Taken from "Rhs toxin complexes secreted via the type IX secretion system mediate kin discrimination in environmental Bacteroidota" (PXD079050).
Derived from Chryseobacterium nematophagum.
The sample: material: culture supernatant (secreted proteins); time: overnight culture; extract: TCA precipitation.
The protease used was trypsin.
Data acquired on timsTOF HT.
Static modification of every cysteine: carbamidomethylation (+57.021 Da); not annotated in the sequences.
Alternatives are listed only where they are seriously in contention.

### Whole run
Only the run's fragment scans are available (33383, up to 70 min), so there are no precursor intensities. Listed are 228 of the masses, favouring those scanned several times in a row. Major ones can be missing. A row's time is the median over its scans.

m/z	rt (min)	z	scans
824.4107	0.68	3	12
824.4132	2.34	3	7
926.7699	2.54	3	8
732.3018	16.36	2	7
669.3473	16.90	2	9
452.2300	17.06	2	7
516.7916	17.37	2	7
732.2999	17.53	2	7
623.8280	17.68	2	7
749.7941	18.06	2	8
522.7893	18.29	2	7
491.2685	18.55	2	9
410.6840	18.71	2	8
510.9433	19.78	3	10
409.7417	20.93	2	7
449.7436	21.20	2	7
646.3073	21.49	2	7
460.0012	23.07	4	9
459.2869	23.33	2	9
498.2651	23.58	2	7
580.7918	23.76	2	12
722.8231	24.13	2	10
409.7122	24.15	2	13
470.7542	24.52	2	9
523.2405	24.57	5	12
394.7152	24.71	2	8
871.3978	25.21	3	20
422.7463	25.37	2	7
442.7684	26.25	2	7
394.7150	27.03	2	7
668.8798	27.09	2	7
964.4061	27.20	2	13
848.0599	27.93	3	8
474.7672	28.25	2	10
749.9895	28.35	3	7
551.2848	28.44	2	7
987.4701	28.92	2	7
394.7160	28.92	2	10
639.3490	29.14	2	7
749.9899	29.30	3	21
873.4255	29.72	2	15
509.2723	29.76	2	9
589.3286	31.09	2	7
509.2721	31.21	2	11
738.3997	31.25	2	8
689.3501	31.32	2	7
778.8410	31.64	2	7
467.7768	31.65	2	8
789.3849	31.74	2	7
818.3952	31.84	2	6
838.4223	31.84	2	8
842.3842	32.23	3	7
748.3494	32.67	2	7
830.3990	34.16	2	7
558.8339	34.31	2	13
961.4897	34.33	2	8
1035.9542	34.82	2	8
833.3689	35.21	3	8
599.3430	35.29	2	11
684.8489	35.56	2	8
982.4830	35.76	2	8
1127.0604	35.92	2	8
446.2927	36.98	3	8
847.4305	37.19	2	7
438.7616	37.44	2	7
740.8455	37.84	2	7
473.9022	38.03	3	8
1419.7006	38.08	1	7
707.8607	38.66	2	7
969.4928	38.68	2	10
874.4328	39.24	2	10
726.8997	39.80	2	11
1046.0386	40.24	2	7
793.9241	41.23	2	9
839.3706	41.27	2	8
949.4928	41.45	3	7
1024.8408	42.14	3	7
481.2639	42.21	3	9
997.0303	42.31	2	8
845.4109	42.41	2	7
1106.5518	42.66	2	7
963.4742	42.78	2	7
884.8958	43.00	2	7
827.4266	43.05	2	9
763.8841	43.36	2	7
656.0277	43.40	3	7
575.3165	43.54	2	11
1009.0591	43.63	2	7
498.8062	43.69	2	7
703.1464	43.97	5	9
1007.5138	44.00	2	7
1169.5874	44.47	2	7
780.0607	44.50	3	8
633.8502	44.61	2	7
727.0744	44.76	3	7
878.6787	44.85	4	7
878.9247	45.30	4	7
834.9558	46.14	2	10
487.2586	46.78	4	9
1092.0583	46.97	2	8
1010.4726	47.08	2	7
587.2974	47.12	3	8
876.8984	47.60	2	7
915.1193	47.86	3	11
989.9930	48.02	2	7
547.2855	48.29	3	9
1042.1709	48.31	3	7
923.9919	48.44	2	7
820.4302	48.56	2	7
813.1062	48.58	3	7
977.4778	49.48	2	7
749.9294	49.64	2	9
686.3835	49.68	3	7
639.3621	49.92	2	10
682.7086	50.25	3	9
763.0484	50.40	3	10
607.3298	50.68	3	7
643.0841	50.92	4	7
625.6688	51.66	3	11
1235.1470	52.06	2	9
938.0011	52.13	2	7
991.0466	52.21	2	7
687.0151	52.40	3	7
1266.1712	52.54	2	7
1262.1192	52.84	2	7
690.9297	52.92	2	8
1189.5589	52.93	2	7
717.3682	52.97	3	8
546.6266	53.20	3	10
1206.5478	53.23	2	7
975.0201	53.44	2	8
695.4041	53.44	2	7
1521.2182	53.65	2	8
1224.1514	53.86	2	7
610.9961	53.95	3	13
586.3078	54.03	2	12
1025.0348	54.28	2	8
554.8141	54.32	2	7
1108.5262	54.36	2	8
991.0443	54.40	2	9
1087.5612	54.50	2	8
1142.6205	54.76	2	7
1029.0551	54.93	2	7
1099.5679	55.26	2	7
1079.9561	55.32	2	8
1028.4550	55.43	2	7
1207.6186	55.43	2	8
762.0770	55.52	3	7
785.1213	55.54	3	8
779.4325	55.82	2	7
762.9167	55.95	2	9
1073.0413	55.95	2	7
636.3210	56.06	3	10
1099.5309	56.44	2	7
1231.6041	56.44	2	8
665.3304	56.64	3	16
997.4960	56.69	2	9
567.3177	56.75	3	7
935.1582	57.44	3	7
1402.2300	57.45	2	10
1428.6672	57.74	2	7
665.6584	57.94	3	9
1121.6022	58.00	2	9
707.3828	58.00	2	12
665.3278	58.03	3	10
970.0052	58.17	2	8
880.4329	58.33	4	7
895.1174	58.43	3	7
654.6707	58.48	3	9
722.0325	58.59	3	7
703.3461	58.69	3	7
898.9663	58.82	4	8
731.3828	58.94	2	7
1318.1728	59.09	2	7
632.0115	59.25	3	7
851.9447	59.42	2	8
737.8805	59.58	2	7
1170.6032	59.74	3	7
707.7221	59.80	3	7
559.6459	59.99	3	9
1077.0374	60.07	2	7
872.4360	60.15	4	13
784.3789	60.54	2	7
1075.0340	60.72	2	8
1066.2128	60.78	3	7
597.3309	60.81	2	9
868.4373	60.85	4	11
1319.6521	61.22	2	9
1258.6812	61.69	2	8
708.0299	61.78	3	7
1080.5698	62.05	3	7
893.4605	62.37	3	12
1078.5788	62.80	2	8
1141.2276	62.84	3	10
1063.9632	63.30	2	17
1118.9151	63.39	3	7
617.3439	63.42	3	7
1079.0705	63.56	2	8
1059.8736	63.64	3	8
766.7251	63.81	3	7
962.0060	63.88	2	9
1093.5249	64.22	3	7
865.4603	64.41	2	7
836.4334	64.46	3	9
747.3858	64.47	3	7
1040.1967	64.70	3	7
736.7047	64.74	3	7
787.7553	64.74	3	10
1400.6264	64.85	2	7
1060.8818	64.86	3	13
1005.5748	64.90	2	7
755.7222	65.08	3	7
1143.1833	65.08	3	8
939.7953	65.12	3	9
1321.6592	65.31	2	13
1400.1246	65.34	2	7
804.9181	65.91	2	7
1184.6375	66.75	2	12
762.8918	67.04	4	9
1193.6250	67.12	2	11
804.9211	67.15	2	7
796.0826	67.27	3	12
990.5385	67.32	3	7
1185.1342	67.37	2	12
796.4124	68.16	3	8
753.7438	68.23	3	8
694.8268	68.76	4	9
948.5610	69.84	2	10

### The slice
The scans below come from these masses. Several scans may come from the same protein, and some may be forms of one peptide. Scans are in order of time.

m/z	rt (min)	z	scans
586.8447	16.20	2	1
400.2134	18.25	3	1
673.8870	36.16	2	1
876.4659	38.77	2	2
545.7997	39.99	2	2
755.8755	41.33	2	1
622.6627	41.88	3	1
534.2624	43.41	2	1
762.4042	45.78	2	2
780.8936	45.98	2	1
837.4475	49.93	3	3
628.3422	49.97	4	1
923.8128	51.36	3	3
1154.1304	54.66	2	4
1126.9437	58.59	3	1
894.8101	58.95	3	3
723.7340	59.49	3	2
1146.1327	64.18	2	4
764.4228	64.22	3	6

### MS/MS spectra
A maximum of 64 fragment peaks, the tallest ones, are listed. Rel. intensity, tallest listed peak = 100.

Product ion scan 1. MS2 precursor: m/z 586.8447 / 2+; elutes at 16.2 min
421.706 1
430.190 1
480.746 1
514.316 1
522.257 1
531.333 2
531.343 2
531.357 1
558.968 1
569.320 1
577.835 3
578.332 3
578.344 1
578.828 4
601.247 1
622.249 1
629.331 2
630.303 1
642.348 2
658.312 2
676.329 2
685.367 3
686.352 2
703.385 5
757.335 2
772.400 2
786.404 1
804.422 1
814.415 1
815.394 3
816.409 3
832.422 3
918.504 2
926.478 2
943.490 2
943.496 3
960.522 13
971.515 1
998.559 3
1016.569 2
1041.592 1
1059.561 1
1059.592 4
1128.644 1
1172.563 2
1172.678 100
Marked peaks:
531.333  y4
703.385  y6
832.422  y7
960.522  y8
1059.592  y9
642.348  b6
998.559  b9
514.316  y4-NH3
629.331  y5-NH3
685.367  y6-H2O
686.352  y6-NH3
814.415  y7-H2O
815.394  y7-NH3
943.496  y8-NH3
1041.592  y9-H2O
577.835  prec-H2O++
578.332  prec-NH3++
1172.678  prec
430.190  KEGD internal
Hits: {"LVKEGDTVRR": "almost certain"}

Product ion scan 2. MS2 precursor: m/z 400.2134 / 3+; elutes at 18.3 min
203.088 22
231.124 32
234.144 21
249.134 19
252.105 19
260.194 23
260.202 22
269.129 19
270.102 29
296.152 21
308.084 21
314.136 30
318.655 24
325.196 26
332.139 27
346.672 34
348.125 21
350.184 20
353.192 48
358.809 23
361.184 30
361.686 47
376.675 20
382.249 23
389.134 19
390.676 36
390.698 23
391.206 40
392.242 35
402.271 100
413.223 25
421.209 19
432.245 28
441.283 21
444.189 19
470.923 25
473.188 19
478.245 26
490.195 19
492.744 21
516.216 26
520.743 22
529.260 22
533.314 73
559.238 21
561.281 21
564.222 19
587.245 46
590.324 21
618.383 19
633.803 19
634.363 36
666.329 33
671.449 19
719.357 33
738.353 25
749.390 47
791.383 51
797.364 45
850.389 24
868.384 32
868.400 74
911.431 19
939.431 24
Marked peaks:
260.194  y2
402.271  y4
533.314  y5
634.363  y6
749.390  y7
353.192  b3
666.329  b6
797.364  b7
868.400  b8
939.431  b9
390.676  b7-NH3++
850.389  b8-H2O
325.196  a3
314.136  PDT internal
348.125  DTM internal
478.245  KHPD internal
516.216  PDTMA internal
Hits: {"SKHPDTMAAIK": "almost certain"}

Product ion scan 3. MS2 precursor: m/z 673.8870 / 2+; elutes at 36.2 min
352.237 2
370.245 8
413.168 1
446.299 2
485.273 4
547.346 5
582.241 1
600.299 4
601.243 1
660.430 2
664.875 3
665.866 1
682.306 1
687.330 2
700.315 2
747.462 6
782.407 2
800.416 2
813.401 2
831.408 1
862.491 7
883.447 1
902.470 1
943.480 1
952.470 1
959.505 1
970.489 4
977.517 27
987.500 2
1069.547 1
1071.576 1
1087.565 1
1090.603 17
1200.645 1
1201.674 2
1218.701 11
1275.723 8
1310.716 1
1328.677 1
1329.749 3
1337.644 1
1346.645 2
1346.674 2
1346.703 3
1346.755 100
Marked peaks:
446.299  y4
547.346  y5
660.430  y6
747.462  y7
862.491  y8
977.517  y9
1090.603  y10
1218.701  y11
1275.723  y12
370.245  b4
485.273  b5
600.299  b6
687.330  b7
800.416  b8
1087.565  b11
1200.645  b12
959.505  y9-H2O
1201.674  y11-NH3
352.237  b4-H2O
782.407  b8-H2O
883.447  b9-H2O
970.489  b10-H2O
1069.547  b11-H2O
664.875  prec-H2O++
1346.755  prec
Hits: {"AGKIDDSITSVLK": "almost certain"}

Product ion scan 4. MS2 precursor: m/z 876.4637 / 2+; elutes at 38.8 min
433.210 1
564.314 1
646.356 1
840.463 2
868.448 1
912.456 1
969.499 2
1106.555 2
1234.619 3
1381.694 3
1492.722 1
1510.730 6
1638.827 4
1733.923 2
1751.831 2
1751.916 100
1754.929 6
Marked peaks:
564.314  y4
840.463  y6
969.499  y7
1106.555  y8
1234.619  y9
1381.694  y10
1510.730  y11
1638.827  y12
646.356  b5
912.456  b7
1492.722  y11-H2O
1751.916  prec
Hits: {"IKEFQHEYIEFLR": "almost certain"}

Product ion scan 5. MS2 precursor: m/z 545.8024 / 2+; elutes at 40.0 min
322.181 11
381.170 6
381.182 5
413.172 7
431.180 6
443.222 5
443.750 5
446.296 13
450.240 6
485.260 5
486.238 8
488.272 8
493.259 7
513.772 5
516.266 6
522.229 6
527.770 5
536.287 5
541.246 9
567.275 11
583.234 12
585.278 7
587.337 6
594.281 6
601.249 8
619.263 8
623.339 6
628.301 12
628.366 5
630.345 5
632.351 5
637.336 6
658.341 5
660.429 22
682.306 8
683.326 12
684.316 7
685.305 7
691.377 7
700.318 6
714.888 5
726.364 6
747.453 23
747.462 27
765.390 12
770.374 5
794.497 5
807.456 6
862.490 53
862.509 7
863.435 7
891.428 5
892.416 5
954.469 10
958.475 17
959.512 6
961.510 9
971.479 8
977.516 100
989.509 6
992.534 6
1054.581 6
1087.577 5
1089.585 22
Against scan 3, this peptide measures about 256.17 Da lighter. Shared peaks include scan 3's y4, y6, y7, y8 and y9.
Marked peaks:
446.296  y4
660.429  y6
747.462  y7
862.490  y8
977.516  y9
431.180  b4
959.512  y9-H2O
413.172  b4-H2O
Hits: {"IDDSITSVLK": "almost certain"}

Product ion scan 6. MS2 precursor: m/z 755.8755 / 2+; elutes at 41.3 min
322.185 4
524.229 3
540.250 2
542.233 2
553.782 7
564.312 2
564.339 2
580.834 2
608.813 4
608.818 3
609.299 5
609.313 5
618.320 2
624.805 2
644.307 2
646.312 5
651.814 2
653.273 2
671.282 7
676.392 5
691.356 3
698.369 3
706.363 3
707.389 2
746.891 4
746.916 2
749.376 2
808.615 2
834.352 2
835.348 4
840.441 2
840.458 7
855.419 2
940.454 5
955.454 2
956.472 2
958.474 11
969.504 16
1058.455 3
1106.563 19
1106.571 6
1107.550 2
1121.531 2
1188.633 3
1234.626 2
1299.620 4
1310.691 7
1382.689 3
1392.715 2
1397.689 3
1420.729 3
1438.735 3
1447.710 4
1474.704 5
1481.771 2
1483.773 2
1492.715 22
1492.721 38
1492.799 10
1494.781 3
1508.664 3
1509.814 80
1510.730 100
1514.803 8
Relative to scan 4, this peptide measures about 241.18 Da lighter. The peaks in common include scan 4's y4, y6, y7, y8 and y9. Shifted by that mass: that scan's b7 to 671.282 (b5 here).
Marked peaks:
564.312  y4
840.458  y6
969.504  y7
1106.563  y8
553.782  y8++
1234.626  y9
691.356  y10++
542.233  b4
671.282  b5
834.352  b6
608.813  y9-H2O++
609.299  y9-NH3++
524.229  b4-H2O
653.273  b5-H2O
1058.455  b8-H2O
1510.730  prec
609.313  y9-H2O++ iso1
Hits: {"EFQHEYIEFLR": "almost certain"}

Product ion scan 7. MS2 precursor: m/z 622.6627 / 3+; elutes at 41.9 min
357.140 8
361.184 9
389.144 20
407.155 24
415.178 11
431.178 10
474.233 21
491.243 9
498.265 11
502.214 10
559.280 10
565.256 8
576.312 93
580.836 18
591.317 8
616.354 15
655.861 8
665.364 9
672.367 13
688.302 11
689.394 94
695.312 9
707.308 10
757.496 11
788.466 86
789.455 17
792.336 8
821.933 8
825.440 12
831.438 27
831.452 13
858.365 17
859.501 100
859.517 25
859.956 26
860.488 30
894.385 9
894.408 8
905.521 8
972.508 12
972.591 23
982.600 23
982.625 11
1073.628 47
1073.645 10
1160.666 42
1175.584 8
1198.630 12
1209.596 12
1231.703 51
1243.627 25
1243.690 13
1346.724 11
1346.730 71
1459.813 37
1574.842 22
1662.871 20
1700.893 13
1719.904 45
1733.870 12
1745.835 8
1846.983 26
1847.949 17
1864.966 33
Marked peaks:
361.184  y3
576.312  y5
689.394  y6
788.466  y7
859.501  y8
972.591  y9
1073.628  y10
1160.666  y11
580.836  y11++
1231.703  y12
616.354  y12++
1346.730  y13
1459.813  y14
1574.842  y15
831.438  y16++
859.956  y17++
407.155  b4
894.385  b9
559.280  y5-NH3
672.367  y6-NH3
1700.893  y17-H2O
389.144  b4-H2O
431.178  SDLD internal
Hits: {"FGSDLDASTLAVISKGER": "almost certain"}

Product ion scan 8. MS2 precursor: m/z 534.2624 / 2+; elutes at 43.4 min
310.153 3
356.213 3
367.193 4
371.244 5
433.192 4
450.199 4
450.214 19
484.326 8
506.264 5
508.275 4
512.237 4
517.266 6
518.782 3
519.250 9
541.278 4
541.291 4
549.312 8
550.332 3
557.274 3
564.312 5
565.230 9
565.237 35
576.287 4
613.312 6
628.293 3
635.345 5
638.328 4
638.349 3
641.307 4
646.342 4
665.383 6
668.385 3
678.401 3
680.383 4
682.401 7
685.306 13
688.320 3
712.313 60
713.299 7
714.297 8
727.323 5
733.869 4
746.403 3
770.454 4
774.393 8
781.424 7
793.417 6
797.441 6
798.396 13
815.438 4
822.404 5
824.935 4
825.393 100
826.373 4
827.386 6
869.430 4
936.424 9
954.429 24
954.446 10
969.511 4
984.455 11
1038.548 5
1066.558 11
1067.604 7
Marked peaks:
450.214  y4
565.237  y5
712.313  y6
825.393  y7
954.429  y8
356.213  b3
433.192  y4-NH3
936.424  y8-H2O
Hits: {"IELFDMSGR": "almost certain"}

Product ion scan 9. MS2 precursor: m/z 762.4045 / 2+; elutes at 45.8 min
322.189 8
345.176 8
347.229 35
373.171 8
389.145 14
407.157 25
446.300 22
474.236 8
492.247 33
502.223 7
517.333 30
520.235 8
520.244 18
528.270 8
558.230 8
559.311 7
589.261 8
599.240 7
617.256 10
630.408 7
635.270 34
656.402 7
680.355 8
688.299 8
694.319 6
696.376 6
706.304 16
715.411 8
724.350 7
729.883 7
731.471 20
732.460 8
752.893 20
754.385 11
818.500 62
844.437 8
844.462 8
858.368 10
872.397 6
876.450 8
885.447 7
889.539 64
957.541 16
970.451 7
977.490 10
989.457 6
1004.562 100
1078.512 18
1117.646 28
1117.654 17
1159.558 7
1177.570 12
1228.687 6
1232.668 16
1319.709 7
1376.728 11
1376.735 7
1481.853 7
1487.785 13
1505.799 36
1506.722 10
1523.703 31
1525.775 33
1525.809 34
Relative to scan 7, the neutral mass is about 342.17 Da lighter. Shared peaks include scan 7's b4. Moved by the same mass: scan 7's y6 to 347.229 (y3 here), y7 to 446.300 (y4 here), y8 to 517.333 (y5 here), y9 to 630.408 (y6 here), y10 to 731.471 (y7 here).
Marked peaks:
347.229  y3
446.300  y4
517.333  y5
630.408  y6
731.471  y7
818.500  y8
889.539  y9
1004.562  y10
1117.646  y11
1232.668  y12
1319.709  y13
1376.728  y14
407.157  b4
520.244  b5
635.270  b6
706.304  b7
1078.512  b11
1177.570  b12
680.355  y14-NH3++
389.145  b4-H2O
502.223  b5-H2O
617.256  b6-H2O
688.299  b7-H2O
989.457  b10-H2O
1159.558  b12-H2O
492.247  a5
373.171  GSDL internal
Hits: {"FGSDLDASTLAVISK": "almost certain"}

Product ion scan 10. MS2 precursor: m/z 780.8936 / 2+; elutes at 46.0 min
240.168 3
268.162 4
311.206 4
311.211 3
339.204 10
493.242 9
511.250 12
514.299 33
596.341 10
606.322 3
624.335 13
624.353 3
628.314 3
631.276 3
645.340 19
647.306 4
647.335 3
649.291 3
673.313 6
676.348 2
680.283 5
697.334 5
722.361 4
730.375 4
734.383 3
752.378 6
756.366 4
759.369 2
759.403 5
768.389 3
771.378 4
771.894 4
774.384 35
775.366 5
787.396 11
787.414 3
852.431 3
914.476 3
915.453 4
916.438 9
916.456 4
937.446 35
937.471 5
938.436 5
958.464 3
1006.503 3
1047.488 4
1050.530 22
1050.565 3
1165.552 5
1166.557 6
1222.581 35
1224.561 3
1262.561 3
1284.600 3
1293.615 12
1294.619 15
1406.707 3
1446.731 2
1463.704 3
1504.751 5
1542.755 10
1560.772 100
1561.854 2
Marked peaks:
514.299  y4
645.340  y5
774.384  y6
937.446  y7
1050.530  y8
1165.552  y9
1222.581  y10
1293.615  y11
647.306  y11++
1406.707  y12
752.378  y13++
268.162  b3
339.204  b4
511.250  b6
624.335  b7
787.396  b8
916.438  b9
1047.488  b10
628.314  y5-NH3
756.366  y6-H2O
493.242  b6-H2O
606.322  b7-H2O
240.168  a3
311.206  a4
596.341  a7
759.403  a8
771.894  prec-H2O++
1560.772  prec
1166.557  y9 iso1
1294.619  y11 iso1
Hits: {"GPIAGDLYEMPLER": "almost certain"}

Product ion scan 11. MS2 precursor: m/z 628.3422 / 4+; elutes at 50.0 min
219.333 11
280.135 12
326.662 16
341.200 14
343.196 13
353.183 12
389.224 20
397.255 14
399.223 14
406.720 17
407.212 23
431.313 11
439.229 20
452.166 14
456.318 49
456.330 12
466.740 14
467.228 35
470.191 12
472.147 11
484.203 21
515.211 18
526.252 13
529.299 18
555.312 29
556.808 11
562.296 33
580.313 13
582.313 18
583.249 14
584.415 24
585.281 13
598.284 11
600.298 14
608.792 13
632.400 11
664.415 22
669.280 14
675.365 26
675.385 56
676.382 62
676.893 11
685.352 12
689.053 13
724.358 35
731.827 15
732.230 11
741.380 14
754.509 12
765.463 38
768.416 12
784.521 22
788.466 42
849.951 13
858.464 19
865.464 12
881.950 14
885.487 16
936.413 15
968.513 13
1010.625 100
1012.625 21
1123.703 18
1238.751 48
Marked peaks:
456.318  y4
584.415  y5
784.521  y7
1010.625  y9
1123.703  y10
1238.751  y11
676.893  y12++
849.951  y15++
885.487  y16++
399.223  b4
741.380  b7
724.358  b7-NH3
555.312  PESLK internal
Hits: {"VIADDNIASQMNDLPESLKPIVK": "highly likely"}

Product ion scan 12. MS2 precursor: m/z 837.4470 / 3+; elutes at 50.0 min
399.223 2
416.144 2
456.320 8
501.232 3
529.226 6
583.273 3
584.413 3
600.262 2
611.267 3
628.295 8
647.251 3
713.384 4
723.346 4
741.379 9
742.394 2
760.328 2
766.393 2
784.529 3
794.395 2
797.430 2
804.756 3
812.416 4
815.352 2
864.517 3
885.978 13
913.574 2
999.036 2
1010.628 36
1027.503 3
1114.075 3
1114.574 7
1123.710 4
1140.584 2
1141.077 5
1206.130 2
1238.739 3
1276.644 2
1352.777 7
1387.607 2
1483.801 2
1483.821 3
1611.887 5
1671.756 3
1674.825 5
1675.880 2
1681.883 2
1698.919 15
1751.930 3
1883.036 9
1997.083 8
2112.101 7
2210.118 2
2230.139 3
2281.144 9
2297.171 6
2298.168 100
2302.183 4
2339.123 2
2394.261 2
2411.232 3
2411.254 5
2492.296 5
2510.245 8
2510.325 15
Same neutral mass as scan 11, at another charge and at about the same time. The peaks in common include that scan's b4, b7, y4, y5, y7, y9, y10 and y11.
Marked peaks:
456.320  y4
584.413  y5
784.529  y7
913.574  y8
1010.628  y9
1123.710  y10
1238.739  y11
1352.777  y12
1483.821  y13
1611.887  y14
1698.919  y15
1883.036  y17
1997.083  y18
999.036  y18++
2112.101  y19
1114.075  y20++
2298.168  y21
2411.254  y22
1206.130  y22++
399.223  b4
628.295  b6
741.379  b7
812.416  b8
1027.503  b10
1387.607  b13
797.430  y14-H2O++
1681.883  y15-NH3
1751.930  y16-H2O
2210.118  y20-NH3
2281.144  y21-NH3
1140.584  y21-H2O++
1141.077  y21-NH3++
611.267  b6-NH3
713.384  a7
2510.325  prec
416.144  ADDN internal
1114.574  y20++ iso1
Hits: {"VIADDNIASQMNDLPESLKPIVK": "almost certain"}

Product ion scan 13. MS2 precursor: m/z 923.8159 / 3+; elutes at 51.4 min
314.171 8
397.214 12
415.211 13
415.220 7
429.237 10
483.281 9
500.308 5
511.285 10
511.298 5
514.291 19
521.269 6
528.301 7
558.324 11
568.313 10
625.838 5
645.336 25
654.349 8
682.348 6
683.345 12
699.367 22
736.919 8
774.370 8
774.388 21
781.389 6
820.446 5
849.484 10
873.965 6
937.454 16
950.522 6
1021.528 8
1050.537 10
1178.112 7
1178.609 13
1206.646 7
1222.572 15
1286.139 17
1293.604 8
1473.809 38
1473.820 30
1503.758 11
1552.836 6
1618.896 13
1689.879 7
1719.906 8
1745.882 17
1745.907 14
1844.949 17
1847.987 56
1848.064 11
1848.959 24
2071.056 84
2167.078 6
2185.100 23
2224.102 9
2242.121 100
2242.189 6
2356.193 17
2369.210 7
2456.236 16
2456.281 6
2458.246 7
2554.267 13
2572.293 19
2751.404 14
Relative to scan 10, this peptide measures about 1208.65 Da heavier. Shared peaks include that scan's y4, y5, y6, y7, y8, y10 and y11. Shifted by that mass: that scan's b6 to 1719.906 (b18 here).
Marked peaks:
514.291  y4
645.336  y5
774.388  y6
937.454  y7
1050.537  y8
1222.572  y10
1293.604  y11
1503.758  y13
1745.882  y16
2071.056  y19
2185.100  y20
2242.121  y21
1178.112  y22++
2456.236  y23
1286.139  y24++
314.171  b3
415.220  b4
528.301  b5
699.367  b7
1719.906  b18
2167.078  y20-H2O
2224.102  y21-H2O
2554.267  y24-NH3
397.214  b4-H2O
682.348  b7-NH3
500.308  a5
429.237  VDTL internal
511.285  PIDGK internal
568.313  PIDGKG internal
1178.609  y22++ iso1
Hits: {"VVDTLGNPIDGKGPIAGDLYEMPLER": "almost certain"}

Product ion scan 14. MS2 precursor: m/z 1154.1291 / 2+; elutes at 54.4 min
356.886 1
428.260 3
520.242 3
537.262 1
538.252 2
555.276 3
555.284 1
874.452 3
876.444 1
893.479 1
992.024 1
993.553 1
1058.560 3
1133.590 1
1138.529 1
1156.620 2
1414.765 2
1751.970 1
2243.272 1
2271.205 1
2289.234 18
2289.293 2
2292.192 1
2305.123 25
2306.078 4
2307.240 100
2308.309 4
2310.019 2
Marked peaks:
428.260  y4
874.452  y8
1058.560  y10
1414.765  y14
992.024  y19++
555.276  b5
893.479  b8
537.262  b5-H2O
538.252  b5-NH3
876.444  b8-NH3
1133.590  b11-NH3
2307.240  prec
Hits: {"QPVTEPLQSGIVAIDAM[+15.9949]IPVGR": "highly likely"}

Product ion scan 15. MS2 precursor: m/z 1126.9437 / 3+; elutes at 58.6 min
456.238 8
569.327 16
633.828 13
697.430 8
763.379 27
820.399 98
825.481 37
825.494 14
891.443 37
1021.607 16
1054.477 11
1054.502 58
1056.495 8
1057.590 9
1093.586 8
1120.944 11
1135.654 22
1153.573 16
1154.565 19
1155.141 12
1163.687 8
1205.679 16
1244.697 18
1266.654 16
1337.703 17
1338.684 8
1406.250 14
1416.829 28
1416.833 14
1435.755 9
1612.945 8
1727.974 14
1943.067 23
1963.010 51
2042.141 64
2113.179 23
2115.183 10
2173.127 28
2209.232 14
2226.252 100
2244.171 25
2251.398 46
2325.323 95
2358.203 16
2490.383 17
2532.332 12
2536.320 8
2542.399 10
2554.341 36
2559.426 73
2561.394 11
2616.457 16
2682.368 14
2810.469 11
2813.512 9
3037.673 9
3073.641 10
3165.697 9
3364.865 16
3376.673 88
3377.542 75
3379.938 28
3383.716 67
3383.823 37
Marked peaks:
763.379  y6
820.399  y7
891.443  y8
1054.502  y9
1153.573  y10
1266.654  y11
633.828  y11++
1337.703  y12
1963.010  y18
2173.127  y20
2244.171  y21
2358.203  y22
2554.341  y24
2682.368  y25
2810.469  y26
3165.697  y29
456.238  b4
569.327  b5
697.430  b6
825.481  b7
1021.607  b9
1135.654  b10
1416.829  b13
1612.945  b15
1727.974  b16
1943.067  b18
2042.141  b19
2113.179  b20
2226.252  b21
2325.323  b22
1244.697  b23++
2559.426  b24
2616.457  b25
3073.641  b29
2536.320  y24-H2O
2209.232  b21-NH3
2542.399  b24-NH3
1120.944  prec-H2O+++
Hits: {"NVEILKQPVNAPLPVDSQVAIVYAGTENLMR": "almost certain"}

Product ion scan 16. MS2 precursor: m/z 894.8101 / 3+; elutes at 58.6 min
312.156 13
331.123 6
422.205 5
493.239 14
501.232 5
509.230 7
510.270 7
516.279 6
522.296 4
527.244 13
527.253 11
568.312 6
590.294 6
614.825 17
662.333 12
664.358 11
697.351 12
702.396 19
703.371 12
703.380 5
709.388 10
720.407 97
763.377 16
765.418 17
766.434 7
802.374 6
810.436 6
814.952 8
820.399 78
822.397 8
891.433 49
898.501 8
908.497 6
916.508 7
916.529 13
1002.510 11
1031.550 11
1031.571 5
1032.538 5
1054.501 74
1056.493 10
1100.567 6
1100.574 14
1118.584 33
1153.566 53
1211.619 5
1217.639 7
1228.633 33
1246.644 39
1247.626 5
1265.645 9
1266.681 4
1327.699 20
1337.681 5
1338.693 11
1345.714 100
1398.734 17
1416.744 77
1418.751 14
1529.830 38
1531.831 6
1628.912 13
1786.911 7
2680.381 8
Against scan 15, this peptide measures about 696.40 Da lighter. The peaks in common include scan 15's y6, y7, y8, y9, y10 and y12. Moved by the same mass: scan 15's b15 to 916.529 (b9 here), b16 to 1031.550 (b10 here), b18 to 1246.644 (b12 here), b19 to 1345.714 (b13 here), b21 to 1529.830 (b15 here).
Marked peaks:
662.333  y5
763.377  y6
820.399  y7
891.433  y8
1054.501  y9
1153.566  y10
1337.681  y12
510.270  b5
720.407  b7
916.529  b9
1031.550  b10
1118.584  b11
1246.644  b12
1345.714  b13
1416.744  b14
1529.830  b15
1628.912  b16
1418.751  y13-H2O
422.205  b4-NH3
493.239  b5-NH3
590.294  b6-NH3
702.396  b7-H2O
703.380  b7-NH3
898.501  b9-H2O
1100.574  b11-H2O
1228.633  b12-H2O
1327.699  b13-H2O
1398.734  b14-H2O
312.156  PVD internal
331.123  DSQ internal
522.296  PLPVD internal
527.244  PVDSQ internal
Hits: {"QPVNAPLPVDSQVAIVYAGTENLMR": "almost certain"}

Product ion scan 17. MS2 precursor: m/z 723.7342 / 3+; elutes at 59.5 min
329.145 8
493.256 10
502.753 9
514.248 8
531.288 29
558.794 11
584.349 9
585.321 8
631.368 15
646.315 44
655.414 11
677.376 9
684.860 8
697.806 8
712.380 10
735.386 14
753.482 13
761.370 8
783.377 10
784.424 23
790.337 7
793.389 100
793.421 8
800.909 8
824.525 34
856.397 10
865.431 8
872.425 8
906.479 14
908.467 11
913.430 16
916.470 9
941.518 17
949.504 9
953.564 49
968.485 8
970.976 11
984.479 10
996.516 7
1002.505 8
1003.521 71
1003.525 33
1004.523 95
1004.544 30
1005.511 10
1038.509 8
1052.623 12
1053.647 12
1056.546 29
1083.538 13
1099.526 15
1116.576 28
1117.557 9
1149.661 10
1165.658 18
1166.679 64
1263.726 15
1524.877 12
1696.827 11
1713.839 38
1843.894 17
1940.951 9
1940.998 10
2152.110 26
Marked peaks:
531.288  y4
646.315  y5
793.389  y6
906.479  y7
1003.521  y8
1117.557  y9
753.482  b7
824.525  b8
953.564  b9
1052.623  b10
1166.679  b11
1263.726  b12
493.256  y8-H2O++
1149.661  b11-NH3
Hits: {"KLLALDVAEVNPLFDIQDR": "almost certain"}

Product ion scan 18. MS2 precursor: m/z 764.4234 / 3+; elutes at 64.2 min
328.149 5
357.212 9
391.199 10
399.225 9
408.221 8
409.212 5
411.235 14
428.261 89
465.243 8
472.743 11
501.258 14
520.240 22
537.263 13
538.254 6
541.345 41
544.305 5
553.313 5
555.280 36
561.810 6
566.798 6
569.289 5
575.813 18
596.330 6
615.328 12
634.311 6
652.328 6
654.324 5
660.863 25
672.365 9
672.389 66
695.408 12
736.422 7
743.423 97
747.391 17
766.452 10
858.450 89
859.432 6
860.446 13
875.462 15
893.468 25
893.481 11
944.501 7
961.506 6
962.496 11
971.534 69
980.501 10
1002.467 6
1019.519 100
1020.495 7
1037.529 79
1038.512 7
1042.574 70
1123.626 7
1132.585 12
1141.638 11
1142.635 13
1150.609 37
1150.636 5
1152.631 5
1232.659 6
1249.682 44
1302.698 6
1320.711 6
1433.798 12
Relative to scan 14, the neutral mass is about 16.00 Da lighter. Shared peaks include that scan's b5, b8 and y4. Shifted by that mass: scan 14's y8 to 858.450, y10 to 1042.574.
Marked peaks:
428.261  y4
541.345  y5
672.389  y6
743.423  y7
858.450  y8
971.534  y9
1042.574  y10
1141.638  y11
555.280  b5
652.328  b6
893.468  b8
980.501  b9
1037.529  b10
1150.609  b11
1249.682  b12
1320.711  b13
1433.798  b14
411.235  y4-NH3
1123.626  y11-H2O
408.221  b4-H2O
409.212  b4-NH3
537.263  b5-H2O
538.254  b5-NH3
634.311  b6-H2O
875.462  b8-H2O
962.496  b9-H2O
1019.519  b10-H2O
1020.495  b10-NH3
1132.585  b11-H2O
1232.659  b12-NH3
1302.698  b13-H2O
328.149  TEP internal
357.212  SGIV internal
399.225  VAID internal
1142.635  y11 iso1
Hits: {"QPVTEPLQSGIVAIDAMIPVGR": "almost certain"}

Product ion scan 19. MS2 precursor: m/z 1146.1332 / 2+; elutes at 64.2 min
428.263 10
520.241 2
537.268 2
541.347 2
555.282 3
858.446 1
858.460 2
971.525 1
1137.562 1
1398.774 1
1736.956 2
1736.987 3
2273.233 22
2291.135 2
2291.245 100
Same neutral mass as scan 18, in a different charge state and at about the same time. The peaks in common include that scan's b5, y4, y5, y8 and y9.
Marked peaks:
428.263  y4
541.347  y5
858.446  y8
971.525  y9
1398.774  y14
1736.987  y17
555.282  b5
537.268  b5-H2O
2291.245  prec
Hits: {"QPVTEPLQSGIVAIDAMIPVGR": "highly likely"}

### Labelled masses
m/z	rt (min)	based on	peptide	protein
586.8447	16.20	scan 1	LVKEGDTVRR	atpA
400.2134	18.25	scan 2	SKHPDTMAAIK	atpA
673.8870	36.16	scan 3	AGKIDDSITSVLK	atpA
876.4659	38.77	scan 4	IKEFQHEYIEFLR	atpA
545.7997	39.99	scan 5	IDDSITSVLK	atpA
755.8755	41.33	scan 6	EFQHEYIEFLR	atpA
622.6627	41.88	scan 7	FGSDLDASTLAVISKGER	atpA
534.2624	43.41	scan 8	IELFDMSGR	T9SS C-terminal target domain-containing protein (A0A3M7L7E8)
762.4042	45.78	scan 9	FGSDLDASTLAVISK	atpA
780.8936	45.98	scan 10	GPIAGDLYEMPLER	atpA
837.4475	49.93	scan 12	VIADDNIASQMNDLPESLKPIVK	atpA
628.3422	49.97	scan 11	VIADDNIASQMNDLPESLKPIVK	atpA
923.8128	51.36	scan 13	VVDTLGNPIDGKGPIAGDLYEMPLER	atpA
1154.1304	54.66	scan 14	QPVTEPLQSGIVAIDAM[+15.9949]IPVGR	atpA
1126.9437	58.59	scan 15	NVEILKQPVNAPLPVDSQVAIVYAGTENLMR	atpA
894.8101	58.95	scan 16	QPVNAPLPVDSQVAIVYAGTENLMR	atpA
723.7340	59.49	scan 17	KLLALDVAEVNPLFDIQDR	hutG
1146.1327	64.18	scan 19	QPVTEPLQSGIVAIDAMIPVGR	atpA
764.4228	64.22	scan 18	QPVTEPLQSGIVAIDAMIPVGR	atpA

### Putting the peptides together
- Scans 1, 2, 3, 4, 5, 6, 7, 9, 10, 11, 12, 13, 14, 15, 16, 18 and 19: 14 peptides of ATP synthase subunit alpha (atpA, A0A3M7L6V7). These scans cover residues 82-91, 108-133, 142-163, 311-333, 423-471 and 478-514 of its 525 residues.